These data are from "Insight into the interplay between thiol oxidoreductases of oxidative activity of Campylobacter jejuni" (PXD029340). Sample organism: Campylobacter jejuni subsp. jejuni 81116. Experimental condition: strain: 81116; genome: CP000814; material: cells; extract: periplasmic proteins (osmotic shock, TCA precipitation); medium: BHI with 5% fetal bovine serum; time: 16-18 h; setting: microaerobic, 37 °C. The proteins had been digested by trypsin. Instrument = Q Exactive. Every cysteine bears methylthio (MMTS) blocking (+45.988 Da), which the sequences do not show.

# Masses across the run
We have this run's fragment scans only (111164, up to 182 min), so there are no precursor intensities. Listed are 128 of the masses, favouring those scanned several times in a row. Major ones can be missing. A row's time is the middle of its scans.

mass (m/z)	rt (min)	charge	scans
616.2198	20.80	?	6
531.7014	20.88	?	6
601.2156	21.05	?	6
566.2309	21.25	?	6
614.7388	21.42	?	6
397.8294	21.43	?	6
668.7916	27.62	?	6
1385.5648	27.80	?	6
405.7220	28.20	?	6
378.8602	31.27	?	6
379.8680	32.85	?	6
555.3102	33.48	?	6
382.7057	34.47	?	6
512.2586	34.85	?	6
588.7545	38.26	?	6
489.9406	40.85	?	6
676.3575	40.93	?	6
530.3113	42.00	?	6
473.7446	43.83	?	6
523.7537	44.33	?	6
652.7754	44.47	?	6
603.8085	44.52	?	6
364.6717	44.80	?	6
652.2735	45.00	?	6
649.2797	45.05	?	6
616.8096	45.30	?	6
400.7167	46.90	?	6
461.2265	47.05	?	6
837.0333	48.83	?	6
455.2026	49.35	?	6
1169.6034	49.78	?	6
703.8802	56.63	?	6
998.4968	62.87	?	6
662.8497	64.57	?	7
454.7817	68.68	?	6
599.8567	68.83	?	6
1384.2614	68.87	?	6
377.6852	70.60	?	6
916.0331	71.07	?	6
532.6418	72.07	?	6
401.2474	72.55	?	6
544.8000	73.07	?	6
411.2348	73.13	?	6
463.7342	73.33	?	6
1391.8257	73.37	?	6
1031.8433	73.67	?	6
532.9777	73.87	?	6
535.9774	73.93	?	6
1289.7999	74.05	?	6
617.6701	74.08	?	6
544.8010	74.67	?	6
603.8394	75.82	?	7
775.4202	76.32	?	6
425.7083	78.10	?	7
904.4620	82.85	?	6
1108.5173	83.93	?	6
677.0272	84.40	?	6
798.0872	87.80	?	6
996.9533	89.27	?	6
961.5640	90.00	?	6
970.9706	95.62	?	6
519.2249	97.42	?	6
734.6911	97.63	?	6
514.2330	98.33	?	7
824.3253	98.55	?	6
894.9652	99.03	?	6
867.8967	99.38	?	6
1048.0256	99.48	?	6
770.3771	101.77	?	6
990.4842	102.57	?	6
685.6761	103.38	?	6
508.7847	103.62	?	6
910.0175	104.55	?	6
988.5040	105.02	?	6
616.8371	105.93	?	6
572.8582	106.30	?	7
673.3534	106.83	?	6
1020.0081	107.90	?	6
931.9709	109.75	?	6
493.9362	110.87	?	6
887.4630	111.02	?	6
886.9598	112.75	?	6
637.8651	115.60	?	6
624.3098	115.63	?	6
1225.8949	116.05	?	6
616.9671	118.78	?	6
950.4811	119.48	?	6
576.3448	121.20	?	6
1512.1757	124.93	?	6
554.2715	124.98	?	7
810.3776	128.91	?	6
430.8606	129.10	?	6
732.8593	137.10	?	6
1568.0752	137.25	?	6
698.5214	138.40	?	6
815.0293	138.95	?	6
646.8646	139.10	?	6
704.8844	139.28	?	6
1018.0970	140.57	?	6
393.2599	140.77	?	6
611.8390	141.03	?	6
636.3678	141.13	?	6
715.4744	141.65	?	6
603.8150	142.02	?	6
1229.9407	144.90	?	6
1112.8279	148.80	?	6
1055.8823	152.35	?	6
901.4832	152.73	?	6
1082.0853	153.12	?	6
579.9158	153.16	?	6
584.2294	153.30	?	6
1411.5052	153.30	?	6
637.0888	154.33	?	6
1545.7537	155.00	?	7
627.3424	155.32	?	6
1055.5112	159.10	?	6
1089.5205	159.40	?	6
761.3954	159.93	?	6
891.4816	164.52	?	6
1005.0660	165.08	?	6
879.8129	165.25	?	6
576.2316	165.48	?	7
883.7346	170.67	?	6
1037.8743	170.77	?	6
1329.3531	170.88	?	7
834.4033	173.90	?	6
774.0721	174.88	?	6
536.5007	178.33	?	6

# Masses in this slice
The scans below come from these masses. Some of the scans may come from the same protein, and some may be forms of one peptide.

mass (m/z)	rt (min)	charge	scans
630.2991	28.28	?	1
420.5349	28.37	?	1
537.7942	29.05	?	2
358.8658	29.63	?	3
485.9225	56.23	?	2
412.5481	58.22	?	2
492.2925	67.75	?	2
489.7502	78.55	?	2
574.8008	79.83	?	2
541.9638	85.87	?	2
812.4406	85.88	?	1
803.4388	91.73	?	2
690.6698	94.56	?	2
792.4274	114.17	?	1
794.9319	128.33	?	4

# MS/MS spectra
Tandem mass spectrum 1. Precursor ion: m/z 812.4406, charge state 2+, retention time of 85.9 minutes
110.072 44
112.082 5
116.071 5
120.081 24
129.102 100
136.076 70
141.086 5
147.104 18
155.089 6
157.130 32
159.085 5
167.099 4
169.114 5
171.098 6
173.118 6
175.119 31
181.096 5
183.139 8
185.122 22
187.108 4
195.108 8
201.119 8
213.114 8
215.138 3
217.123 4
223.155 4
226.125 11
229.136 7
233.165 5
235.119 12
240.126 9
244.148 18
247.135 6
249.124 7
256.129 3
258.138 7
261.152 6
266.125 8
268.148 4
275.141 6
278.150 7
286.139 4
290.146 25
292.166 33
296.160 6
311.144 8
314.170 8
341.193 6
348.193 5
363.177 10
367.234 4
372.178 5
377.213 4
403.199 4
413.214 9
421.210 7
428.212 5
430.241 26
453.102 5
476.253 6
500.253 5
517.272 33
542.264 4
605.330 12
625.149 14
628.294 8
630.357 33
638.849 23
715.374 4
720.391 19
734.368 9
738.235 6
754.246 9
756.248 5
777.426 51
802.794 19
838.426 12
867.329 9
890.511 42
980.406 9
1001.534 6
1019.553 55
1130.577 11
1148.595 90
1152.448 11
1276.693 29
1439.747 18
Candidate: AIYKEELFLSPASR (secure, 99%)
From: Multicopper oxidase CueO (cueO, A0A693PPR3)
Matched peaks: 1148.595: y10, 136.076: imm(Y), 1019.553: y9, 777.426: y7, 890.511: y8, 630.357: y6, 292.166: int(YK), 517.272: y5, 175.119: y1, 1276.693: y11, 430.241: y4, 120.081: imm(F), 638.849: y11^2+, 1439.747: y12, 605.330: b5, 1130.577: y10-H2O, 413.214: y4-NH3, 734.368: b6, 421.210: int(YKE), 1001.534: y9-H2O, 372.178: int(EEL), 348.193: b3, 403.199: int(YKE-H2O), 256.129: int(SPA)

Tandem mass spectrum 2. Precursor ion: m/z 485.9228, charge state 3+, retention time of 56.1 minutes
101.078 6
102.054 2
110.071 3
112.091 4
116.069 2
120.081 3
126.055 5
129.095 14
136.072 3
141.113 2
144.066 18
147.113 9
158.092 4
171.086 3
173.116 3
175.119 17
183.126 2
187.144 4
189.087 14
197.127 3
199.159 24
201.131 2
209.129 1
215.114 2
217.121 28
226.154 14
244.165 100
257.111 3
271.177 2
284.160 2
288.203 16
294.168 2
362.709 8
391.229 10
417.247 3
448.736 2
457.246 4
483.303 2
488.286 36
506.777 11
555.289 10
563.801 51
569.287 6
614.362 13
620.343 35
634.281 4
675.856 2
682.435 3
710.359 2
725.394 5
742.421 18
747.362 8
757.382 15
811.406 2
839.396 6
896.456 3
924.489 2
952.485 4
Candidate: DTINVRPNEELR (secure, 99%)
From: Multicopper oxidase CueO (cueO, A0A693PPR3)
Matched peaks: 563.801: y9^2+, 620.343: y10^2+, 175.119: y1, 288.203: y2, 757.382: y6, 189.087: a2, 506.777: y8^2+, 555.289: y9-NH3^2+, 158.092: y1-NH3, 457.246: y7^2+, 417.247: y3, 896.456: y7-NH3, 102.054: imm(E), 448.736: y7-NH3^2+, 271.177: y2-NH3, 483.303: int(INVR), 209.129: y3^2+

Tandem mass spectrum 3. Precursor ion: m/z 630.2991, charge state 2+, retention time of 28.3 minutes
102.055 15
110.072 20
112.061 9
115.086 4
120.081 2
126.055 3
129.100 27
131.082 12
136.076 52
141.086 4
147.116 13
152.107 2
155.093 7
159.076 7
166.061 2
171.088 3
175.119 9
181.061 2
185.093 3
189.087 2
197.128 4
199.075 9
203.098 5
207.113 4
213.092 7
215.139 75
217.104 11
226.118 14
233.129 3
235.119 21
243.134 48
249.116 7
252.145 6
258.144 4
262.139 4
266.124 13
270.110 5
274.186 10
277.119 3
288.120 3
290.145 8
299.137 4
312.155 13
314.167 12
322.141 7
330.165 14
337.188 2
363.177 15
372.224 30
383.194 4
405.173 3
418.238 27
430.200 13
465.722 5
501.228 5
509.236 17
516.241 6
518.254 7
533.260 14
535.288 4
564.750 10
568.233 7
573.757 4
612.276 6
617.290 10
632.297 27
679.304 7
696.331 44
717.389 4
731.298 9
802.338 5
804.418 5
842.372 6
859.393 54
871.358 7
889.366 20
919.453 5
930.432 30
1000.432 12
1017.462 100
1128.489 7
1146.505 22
Candidate: LESAYYDRDK (secure, 99%)
From: Multicopper oxidase CueO (cueO, A0A693PPR3)
Matched peaks: 1017.462: y8, 215.139: a2, 859.393: y6, 136.076: imm(Y), 243.134: b2, 696.331: y5, 930.432: y7, 418.238: y3, 1146.505: y9, 509.236: y8^2+, 102.055: imm(E), 330.165: b3, 430.200: y6^2+, 312.155: b3-H2O, 1000.432: y8-NH3, 131.082: int(SA-CO), 564.750: y9-H2O^2+, 1128.489: y9-H2O, 679.304: y5-NH3, 322.141: int(SAY), 159.076: int(SA), 516.241: y4-NH3, 270.110: int(ESA-H2O), 465.722: y7^2+, 383.194: b4-H2O, 262.139: y2, 573.757: y9^2+, 288.120: int(ESA)

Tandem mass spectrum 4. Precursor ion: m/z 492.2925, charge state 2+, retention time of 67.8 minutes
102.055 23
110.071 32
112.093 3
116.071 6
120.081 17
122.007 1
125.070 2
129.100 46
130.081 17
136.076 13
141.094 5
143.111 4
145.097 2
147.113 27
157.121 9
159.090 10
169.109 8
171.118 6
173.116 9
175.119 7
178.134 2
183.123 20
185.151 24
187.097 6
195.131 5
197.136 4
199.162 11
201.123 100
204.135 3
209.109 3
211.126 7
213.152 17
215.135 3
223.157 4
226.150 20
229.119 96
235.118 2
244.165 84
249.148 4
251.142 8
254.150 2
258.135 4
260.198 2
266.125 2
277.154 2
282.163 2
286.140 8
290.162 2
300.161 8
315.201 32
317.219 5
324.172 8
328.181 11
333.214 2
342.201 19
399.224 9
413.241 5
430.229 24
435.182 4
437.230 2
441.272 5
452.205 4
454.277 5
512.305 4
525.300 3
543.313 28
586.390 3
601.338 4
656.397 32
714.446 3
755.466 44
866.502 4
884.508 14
Candidate: VEVLIDAPK (secure, 99%)
From: Multicopper oxidase CueO (cueO, A0A693PPR3)
Matched peaks: 201.123: a2, 229.119: b2, 244.165: y2, 755.466: y7, 656.397: y6, 315.201: y3, 543.313: y5, 147.113: y1, 430.229: y4, 102.055: imm(E), 342.201: int(EVL), 884.508: y8, 413.241: int(LIDA), 441.272: b4, 866.502: y8-H2O, 525.300: y5-H2O

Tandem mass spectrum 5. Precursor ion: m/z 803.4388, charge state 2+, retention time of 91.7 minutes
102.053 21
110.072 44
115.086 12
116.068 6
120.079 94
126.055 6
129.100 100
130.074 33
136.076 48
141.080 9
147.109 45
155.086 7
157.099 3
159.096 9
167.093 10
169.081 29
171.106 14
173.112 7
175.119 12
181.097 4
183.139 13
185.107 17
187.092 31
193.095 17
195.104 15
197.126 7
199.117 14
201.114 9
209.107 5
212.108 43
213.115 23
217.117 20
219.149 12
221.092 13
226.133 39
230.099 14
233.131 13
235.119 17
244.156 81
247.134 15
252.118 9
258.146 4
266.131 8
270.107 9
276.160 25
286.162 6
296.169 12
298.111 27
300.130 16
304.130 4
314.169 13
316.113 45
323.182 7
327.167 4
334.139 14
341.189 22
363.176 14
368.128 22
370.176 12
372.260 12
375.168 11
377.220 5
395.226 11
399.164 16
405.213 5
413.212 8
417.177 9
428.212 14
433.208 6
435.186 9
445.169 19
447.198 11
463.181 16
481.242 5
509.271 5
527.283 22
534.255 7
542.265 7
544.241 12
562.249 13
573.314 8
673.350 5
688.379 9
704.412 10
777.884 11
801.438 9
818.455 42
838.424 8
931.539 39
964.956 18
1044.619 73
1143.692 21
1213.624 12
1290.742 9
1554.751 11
Candidate: EGEFVLINGQFKPK (probable, 90%)
From: Multicopper oxidase CueO (cueO, A0A693PPR3)
Matched peaks: 120.079: imm(F), 1044.619: y9, 316.113: b3, 818.455: y7, 931.539: y8, 102.053: a1, 1143.692: y10, 445.169: b4-H2O, 300.130: int(NGQ), 463.181: b4, 334.139: int(GEF), 562.249: b5, 372.260: y3, 544.241: b5-H2O, 447.198: int(NGQF), 704.412: y6, 801.438: y7-NH3, 435.186: a4, 1290.742: y11, 413.212: int(INGQ), 534.255: a5, 433.208: int(GEFV), 673.350: b12-NH3^2+

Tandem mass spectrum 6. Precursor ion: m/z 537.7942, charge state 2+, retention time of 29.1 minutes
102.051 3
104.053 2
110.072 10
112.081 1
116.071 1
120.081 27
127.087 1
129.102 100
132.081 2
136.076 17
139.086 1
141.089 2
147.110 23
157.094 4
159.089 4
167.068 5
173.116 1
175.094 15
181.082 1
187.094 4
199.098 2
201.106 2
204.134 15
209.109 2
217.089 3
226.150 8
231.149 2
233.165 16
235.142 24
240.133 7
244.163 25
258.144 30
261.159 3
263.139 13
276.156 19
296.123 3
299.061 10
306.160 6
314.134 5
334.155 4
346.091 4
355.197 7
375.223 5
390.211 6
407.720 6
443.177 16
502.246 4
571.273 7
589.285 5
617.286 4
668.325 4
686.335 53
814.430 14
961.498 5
Candidate: IFKPSEEPK (secure, 99%)
From: Multicopper oxidase CueO (cueO, A0A693PPR3)
Matched peaks: 129.102: y1-H2O, 686.335: y6, 120.081: imm(F), 244.163: y2, 235.142: b4-NH3^2+, 147.110: y1, 443.177: int(PSEE), 233.165: a2, 814.430: y7, 571.273: y5-H2O, 355.197: y3-H2O, 407.720: y7^2+, 961.498: y8, 589.285: y5, 314.134: int(PSE), 668.325: y6-H2O, 502.246: y4, 296.123: int(PSE-H2O), 261.159: b2

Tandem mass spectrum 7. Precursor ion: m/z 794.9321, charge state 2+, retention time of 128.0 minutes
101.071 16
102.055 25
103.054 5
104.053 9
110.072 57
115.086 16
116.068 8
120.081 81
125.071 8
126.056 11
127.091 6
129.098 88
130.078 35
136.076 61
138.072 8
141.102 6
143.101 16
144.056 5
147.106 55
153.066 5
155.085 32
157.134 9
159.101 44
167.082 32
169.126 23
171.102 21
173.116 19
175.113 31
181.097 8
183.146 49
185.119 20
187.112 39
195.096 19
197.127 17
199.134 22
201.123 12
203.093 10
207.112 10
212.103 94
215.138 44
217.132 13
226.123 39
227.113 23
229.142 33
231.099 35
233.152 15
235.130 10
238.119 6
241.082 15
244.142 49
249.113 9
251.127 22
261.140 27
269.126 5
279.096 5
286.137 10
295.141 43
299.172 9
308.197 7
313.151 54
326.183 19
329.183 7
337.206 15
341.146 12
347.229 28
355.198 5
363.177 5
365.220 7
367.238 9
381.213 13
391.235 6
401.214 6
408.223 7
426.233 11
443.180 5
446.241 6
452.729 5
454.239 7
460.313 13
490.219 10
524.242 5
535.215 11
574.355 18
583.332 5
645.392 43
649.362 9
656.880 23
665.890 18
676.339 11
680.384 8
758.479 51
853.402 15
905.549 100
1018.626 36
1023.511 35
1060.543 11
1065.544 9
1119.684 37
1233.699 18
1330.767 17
Candidate: EEPNTLFLANISLK (secure, 99%)
From: a variant or close relative of Multicopper oxidase CueO (cueO, A0A693PPR3)
Matched peaks: 905.549: y8, 120.081: imm(F), 313.151: int(PNT), 758.479: y7, 295.141: int(PNT-H2O), 645.392: y6, 1119.684: y10, 1018.626: y9, 231.099: a2, 347.229: y3, 102.055: a1, 656.880: y12-H2O^2+, 665.890: y12^2+, 574.355: y5, 1330.767: y12, 241.082: b2-H2O, 460.313: y4, 341.146: int(EPN), 426.233: int(PNTL), 299.172: int(LAN), 329.183: int(NTL), 446.241: int(FLAN)

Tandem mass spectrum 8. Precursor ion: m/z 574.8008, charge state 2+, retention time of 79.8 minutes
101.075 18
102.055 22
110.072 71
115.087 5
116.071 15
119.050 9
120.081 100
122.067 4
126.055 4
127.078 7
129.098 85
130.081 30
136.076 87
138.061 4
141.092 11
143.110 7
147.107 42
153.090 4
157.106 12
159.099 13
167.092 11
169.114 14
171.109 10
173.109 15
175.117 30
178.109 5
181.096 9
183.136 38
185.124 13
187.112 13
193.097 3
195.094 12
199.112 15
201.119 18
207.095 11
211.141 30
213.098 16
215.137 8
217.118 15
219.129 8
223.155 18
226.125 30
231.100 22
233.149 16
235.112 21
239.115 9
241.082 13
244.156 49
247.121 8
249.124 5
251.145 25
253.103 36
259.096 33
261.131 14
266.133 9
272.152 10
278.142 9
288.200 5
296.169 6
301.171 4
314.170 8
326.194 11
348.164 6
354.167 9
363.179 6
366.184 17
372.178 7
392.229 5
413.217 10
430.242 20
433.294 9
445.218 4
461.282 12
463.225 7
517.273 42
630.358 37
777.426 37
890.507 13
Against scan 1, the neutral mass is about 475.28 Da lighter. The peaks in common include scan 1's y1, y4, y5, y6, y7 and y8. Moved by the same mass: that scan's b6 to 259.096 (b2 here).
Candidate: EELFLSPASR (secure, 99%)
From: Multicopper oxidase CueO (cueO, A0A693PPR3)
Matched peaks: 120.081: imm(F), 517.273: y5, 630.358: y6, 777.426: y7, 259.096: b2, 175.117: y1, 231.100: a2, 102.055: a1, 430.242: y4, 890.507: y8, 241.082: b2-H2O, 413.217: y4-NH3, 354.167: b3-H2O, 372.178: b3

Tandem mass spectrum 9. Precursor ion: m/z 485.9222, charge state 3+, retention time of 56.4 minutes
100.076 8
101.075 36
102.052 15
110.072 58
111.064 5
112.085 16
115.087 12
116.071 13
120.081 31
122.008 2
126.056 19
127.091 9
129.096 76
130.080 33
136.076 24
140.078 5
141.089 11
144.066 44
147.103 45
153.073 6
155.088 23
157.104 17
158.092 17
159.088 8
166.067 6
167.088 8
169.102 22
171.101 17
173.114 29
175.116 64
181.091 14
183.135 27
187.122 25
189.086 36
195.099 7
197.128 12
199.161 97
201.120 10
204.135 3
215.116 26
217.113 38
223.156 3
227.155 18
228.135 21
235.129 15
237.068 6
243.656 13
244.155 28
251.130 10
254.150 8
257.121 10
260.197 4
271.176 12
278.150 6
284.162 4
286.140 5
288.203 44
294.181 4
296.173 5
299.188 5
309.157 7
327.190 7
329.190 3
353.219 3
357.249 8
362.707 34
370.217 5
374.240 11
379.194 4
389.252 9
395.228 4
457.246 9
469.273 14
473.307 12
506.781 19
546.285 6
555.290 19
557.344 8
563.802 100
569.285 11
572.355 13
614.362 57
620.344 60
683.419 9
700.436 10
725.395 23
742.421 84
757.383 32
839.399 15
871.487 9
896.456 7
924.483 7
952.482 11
Same precursor as scan 2 and at about the same time. The peaks in common include scan 2's y2, y6, y7^2+, y8^2+, y9^2+ and y10^2+.
Candidate: DTINVRPNEELR (secure, 99%)
From: Multicopper oxidase CueO (cueO, A0A693PPR3)
Matched peaks: 563.802: y9^2+, 620.344: y10^2+, 288.203: y2, 189.086: a2, 757.383: y6, 555.290: y9-NH3^2+, 506.781: y8^2+, 158.092: y1-NH3, 271.176: y2-NH3, 457.246: y7^2+, 896.456: y7-NH3, 546.285: y4, 370.217: int(NVR), 379.194: y6^2+

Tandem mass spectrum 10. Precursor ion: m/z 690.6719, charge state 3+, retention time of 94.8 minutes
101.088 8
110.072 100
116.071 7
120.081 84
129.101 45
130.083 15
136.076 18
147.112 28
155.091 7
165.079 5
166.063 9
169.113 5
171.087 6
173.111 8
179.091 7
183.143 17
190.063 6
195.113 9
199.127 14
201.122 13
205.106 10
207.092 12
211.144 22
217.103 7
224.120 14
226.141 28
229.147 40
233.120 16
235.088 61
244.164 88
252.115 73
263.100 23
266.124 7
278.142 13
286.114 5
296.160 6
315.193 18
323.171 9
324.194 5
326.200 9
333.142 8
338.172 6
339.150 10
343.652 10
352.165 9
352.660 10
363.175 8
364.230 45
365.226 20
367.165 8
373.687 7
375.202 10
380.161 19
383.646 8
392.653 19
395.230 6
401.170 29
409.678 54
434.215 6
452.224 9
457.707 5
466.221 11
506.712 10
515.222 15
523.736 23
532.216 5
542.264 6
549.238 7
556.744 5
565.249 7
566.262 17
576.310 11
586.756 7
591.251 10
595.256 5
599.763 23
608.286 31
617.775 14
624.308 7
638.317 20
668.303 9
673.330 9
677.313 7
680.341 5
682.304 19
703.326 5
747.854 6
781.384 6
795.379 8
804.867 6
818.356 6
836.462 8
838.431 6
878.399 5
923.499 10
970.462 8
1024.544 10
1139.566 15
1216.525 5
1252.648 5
Candidate: NHSINHDLDTSFINFAPK (secure, 99%)
From: Multicopper oxidase CueO (cueO, A0A693PPR3)
Matched peaks: 110.072: imm(H), 244.164: y2, 120.081: imm(F), 409.678: b7^2+, 129.101: y1-H2O, 401.170: b7-NH3^2+, 147.112: y1, 523.736: b9^2+, 682.304: b12-H2O^2+, 566.262: b5, 515.222: b9-NH3^2+, 130.083: y1-NH3, 1139.566: y10, 617.775: b11^2+, 466.221: b8^2+, 576.310: y5, 1024.544: y9, 343.652: b6-NH3^2+, 375.202: int(FIN), 923.499: y8, 452.224: b4, 352.165: b6^2+, 836.462: y7, 549.238: b5-NH3, 565.249: b10-H2O^2+, 434.215: b4-H2O, 804.867: b14^2+, 747.854: b13^2+, 818.356: b7, 1252.648: y11, 457.707: b8-NH3^2+, 703.326: b6, 1216.525: b11-H2O, 878.399: b15^2+

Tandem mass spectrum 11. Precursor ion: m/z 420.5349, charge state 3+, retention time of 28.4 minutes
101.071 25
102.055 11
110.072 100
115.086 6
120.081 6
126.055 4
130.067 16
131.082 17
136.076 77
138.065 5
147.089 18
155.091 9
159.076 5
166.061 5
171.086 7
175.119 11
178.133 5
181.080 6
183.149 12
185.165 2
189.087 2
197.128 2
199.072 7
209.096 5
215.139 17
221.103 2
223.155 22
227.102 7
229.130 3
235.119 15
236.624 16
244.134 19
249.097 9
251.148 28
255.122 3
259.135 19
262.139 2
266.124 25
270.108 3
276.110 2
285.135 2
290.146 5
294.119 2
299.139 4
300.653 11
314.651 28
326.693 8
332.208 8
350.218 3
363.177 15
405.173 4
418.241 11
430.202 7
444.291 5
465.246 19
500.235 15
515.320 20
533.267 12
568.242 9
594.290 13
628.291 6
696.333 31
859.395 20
The same neutral mass as scan 3, in a different charge state and at about the same time. Recurring here: scan 3's y2, y3, y5, y6 and y6^2+.
Candidate: LESAYYDRDK (secure, 98%)
From: Multicopper oxidase CueO (cueO, A0A693PPR3)
Matched peaks: 136.076: imm(Y), 696.333: y5, 859.395: y6, 215.139: a2, 500.235: y8-H2O^2+, 533.267: y4, 102.055: imm(E), 418.241: y3, 430.202: y6^2+, 262.139: y2

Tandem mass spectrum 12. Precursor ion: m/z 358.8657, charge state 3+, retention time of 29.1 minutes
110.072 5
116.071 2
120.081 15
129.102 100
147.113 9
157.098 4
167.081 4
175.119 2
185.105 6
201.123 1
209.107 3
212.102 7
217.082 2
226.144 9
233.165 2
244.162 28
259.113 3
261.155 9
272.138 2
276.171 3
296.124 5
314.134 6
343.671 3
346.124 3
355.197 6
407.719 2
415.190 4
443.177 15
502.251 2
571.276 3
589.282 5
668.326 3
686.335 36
Same neutral mass as scan 6, at another charge and at about the same time. Shared peaks include scan 6's y1, y4, y5, y6 and y7^2+.
Candidate: IFKPSEEPK (secure, 99%)
From: Multicopper oxidase CueO (cueO, A0A693PPR3)
Matched peaks: 129.102: y1-H2O, 686.335: y6, 120.081: imm(F), 443.177: int(PSEE), 147.113: y1, 355.197: y3-H2O, 314.134: int(PSE), 589.282: y5, 296.124: int(PSE-H2O), 343.671: y6^2+, 346.124: int(SEE), 571.276: y5-H2O, 668.326: y6-H2O, 407.719: y7^2+, 233.165: a2, 502.251: y4

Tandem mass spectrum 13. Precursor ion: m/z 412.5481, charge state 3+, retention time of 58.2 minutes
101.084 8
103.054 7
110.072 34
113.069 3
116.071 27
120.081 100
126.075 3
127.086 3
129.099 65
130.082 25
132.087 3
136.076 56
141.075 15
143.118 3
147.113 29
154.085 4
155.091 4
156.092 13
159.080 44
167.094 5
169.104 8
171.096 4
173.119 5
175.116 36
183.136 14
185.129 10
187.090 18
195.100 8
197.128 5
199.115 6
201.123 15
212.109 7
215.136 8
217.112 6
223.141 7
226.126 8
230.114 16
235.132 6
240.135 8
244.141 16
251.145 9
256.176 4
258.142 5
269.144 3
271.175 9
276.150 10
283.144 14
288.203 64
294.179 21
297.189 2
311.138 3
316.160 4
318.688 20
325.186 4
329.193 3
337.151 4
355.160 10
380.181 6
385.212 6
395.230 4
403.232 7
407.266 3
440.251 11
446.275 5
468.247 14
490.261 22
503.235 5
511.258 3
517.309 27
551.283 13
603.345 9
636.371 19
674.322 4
Candidate: EKDLM(ox)ISDLR (probable, 90%)
From: Multicopper oxidase CueO (cueO, A0A693PPR3)
Matched peaks: 288.203: y2, 175.116: y1, 490.261: y4, 187.090: b3^2+, 468.247: b4-H2O, 355.160: b3-H2O, 603.345: y5, 271.175: y2-NH3, 240.135: b2-H2O, 403.232: y3, 385.212: y3-H2O, 258.142: b2

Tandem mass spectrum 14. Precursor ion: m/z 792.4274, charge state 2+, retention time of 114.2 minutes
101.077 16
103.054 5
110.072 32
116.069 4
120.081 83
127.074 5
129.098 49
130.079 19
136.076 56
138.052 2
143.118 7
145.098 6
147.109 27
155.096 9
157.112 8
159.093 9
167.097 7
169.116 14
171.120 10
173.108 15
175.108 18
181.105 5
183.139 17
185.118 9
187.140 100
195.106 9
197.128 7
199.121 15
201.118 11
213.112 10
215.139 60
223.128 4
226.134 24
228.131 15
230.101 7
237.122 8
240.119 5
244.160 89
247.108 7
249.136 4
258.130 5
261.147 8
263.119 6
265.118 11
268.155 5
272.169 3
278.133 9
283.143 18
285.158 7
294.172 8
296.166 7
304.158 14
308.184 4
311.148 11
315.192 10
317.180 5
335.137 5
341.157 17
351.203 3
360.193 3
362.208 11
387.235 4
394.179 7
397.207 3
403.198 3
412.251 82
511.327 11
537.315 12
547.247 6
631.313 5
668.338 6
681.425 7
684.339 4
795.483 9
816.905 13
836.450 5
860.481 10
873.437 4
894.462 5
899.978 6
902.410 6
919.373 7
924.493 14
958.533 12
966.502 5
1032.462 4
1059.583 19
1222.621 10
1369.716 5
Candidate: TLFYTYNGLVPAPK (secure, 99%)
From: Multicopper oxidase CueO (cueO, A0A693PPR3)
Matched peaks: 187.140: a2, 120.081: imm(F), 412.251: y4, 215.139: b2, 136.076: imm(Y), 1059.583: y10, 958.533: y9, 362.208: b3, 511.327: y5, 795.483: y8, 197.128: b2-H2O, 285.158: int(NGL), 681.425: y7, 1369.716: y12, 335.137: int(YNG)

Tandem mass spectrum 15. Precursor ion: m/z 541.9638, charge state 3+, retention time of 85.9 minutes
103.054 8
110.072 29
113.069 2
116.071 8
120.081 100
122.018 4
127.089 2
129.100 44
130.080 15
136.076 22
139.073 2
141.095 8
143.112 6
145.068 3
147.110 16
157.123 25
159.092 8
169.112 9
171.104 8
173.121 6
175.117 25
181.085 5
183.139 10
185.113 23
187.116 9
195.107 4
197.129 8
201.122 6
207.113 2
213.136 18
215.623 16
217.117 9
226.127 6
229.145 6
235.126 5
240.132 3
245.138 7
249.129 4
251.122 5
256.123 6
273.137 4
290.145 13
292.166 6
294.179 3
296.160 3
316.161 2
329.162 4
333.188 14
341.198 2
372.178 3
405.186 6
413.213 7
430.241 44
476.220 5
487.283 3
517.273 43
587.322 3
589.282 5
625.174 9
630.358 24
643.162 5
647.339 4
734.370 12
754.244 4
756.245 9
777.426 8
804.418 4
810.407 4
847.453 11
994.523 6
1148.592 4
The same neutral mass as scan 1, at another charge and at about the same time. The peaks in common include scan 1's b6, y1, y4, y5, y6, y7 and y10.
Candidate: AIYKEELFLSPASR (secure, 99%)
From: Multicopper oxidase CueO (cueO, A0A693PPR3)
Matched peaks: 120.081: imm(F), 430.241: y4, 517.273: y5, 175.117: y1, 630.358: y6, 136.076: imm(Y), 215.623: y4^2+, 333.188: y3, 734.370: b6, 847.453: b7, 777.426: y7, 413.213: y4-NH3, 201.122: int(LS), 994.523: b8, 292.166: int(YK), 1148.592: y10, 372.178: int(EEL), 587.322: b5-H2O, 207.113: y4-NH3^2+, 316.161: y3-NH3

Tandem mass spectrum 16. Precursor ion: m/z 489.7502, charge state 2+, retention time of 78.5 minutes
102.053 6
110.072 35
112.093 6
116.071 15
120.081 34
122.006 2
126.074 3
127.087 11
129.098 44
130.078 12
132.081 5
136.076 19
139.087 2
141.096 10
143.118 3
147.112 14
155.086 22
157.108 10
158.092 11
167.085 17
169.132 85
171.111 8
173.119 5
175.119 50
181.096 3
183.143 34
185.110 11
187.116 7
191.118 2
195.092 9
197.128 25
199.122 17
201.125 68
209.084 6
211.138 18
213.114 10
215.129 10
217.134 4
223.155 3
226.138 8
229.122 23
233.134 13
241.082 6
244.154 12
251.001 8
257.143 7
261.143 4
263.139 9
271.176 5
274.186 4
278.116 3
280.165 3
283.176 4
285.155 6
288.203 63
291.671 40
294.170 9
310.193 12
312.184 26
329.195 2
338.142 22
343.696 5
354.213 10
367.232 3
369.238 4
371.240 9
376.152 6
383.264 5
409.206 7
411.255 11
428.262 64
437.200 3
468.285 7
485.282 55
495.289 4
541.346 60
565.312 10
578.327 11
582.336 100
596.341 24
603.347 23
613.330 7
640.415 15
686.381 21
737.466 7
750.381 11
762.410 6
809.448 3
Compared with scan 13, this peptide measures about 257.14 Da lighter. Shared peaks include that scan's y1, y2 and y5.
Candidate: DLM(ox)ISDLR (uncertain, 55%)
From: Multicopper oxidase CueO (cueO, A0A693PPR3), if the peptide is right
Matched peaks: 201.125: a2, 288.203: y2, 175.119: y1, 603.347: y5, 686.381: y6-CH4SO, 158.092: y1-NH3, 750.381: y6, 157.108: y1-H2O, 376.152: b3, 271.176: y2-NH3

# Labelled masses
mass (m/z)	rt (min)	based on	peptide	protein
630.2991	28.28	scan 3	LESAYYDRDK	cueO
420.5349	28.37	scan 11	LESAYYDRDK	cueO
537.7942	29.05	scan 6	IFKPSEEPK	cueO
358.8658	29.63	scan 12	IFKPSEEPK	cueO
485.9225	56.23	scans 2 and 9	DTINVRPNEELR	cueO
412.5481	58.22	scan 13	EKDLM(ox)ISDLR	cueO
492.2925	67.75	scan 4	VEVLIDAPK	cueO
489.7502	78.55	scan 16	DLM(ox)ISDLR (uncertain)	cueO, if the peptide is right
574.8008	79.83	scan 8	EELFLSPASR	cueO
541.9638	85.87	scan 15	AIYKEELFLSPASR	cueO
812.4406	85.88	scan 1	AIYKEELFLSPASR	cueO
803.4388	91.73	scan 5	EGEFVLINGQFKPK	cueO
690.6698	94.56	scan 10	NHSINHDLDTSFINFAPK	cueO
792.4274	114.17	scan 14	TLFYTYNGLVPAPK	cueO
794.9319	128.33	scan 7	EEPNTLFLANISLK	a variant or close relative of cueO

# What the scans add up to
- Scans 1, 2, 3, 4, 5, 6, 7, 8, 9, 10, 11, 12, 13, 14 and 15: 11 peptides of Multicopper oxidase CueO (cueO, A0A693PPR3) or of its close relatives. Scan 16 may belong here too.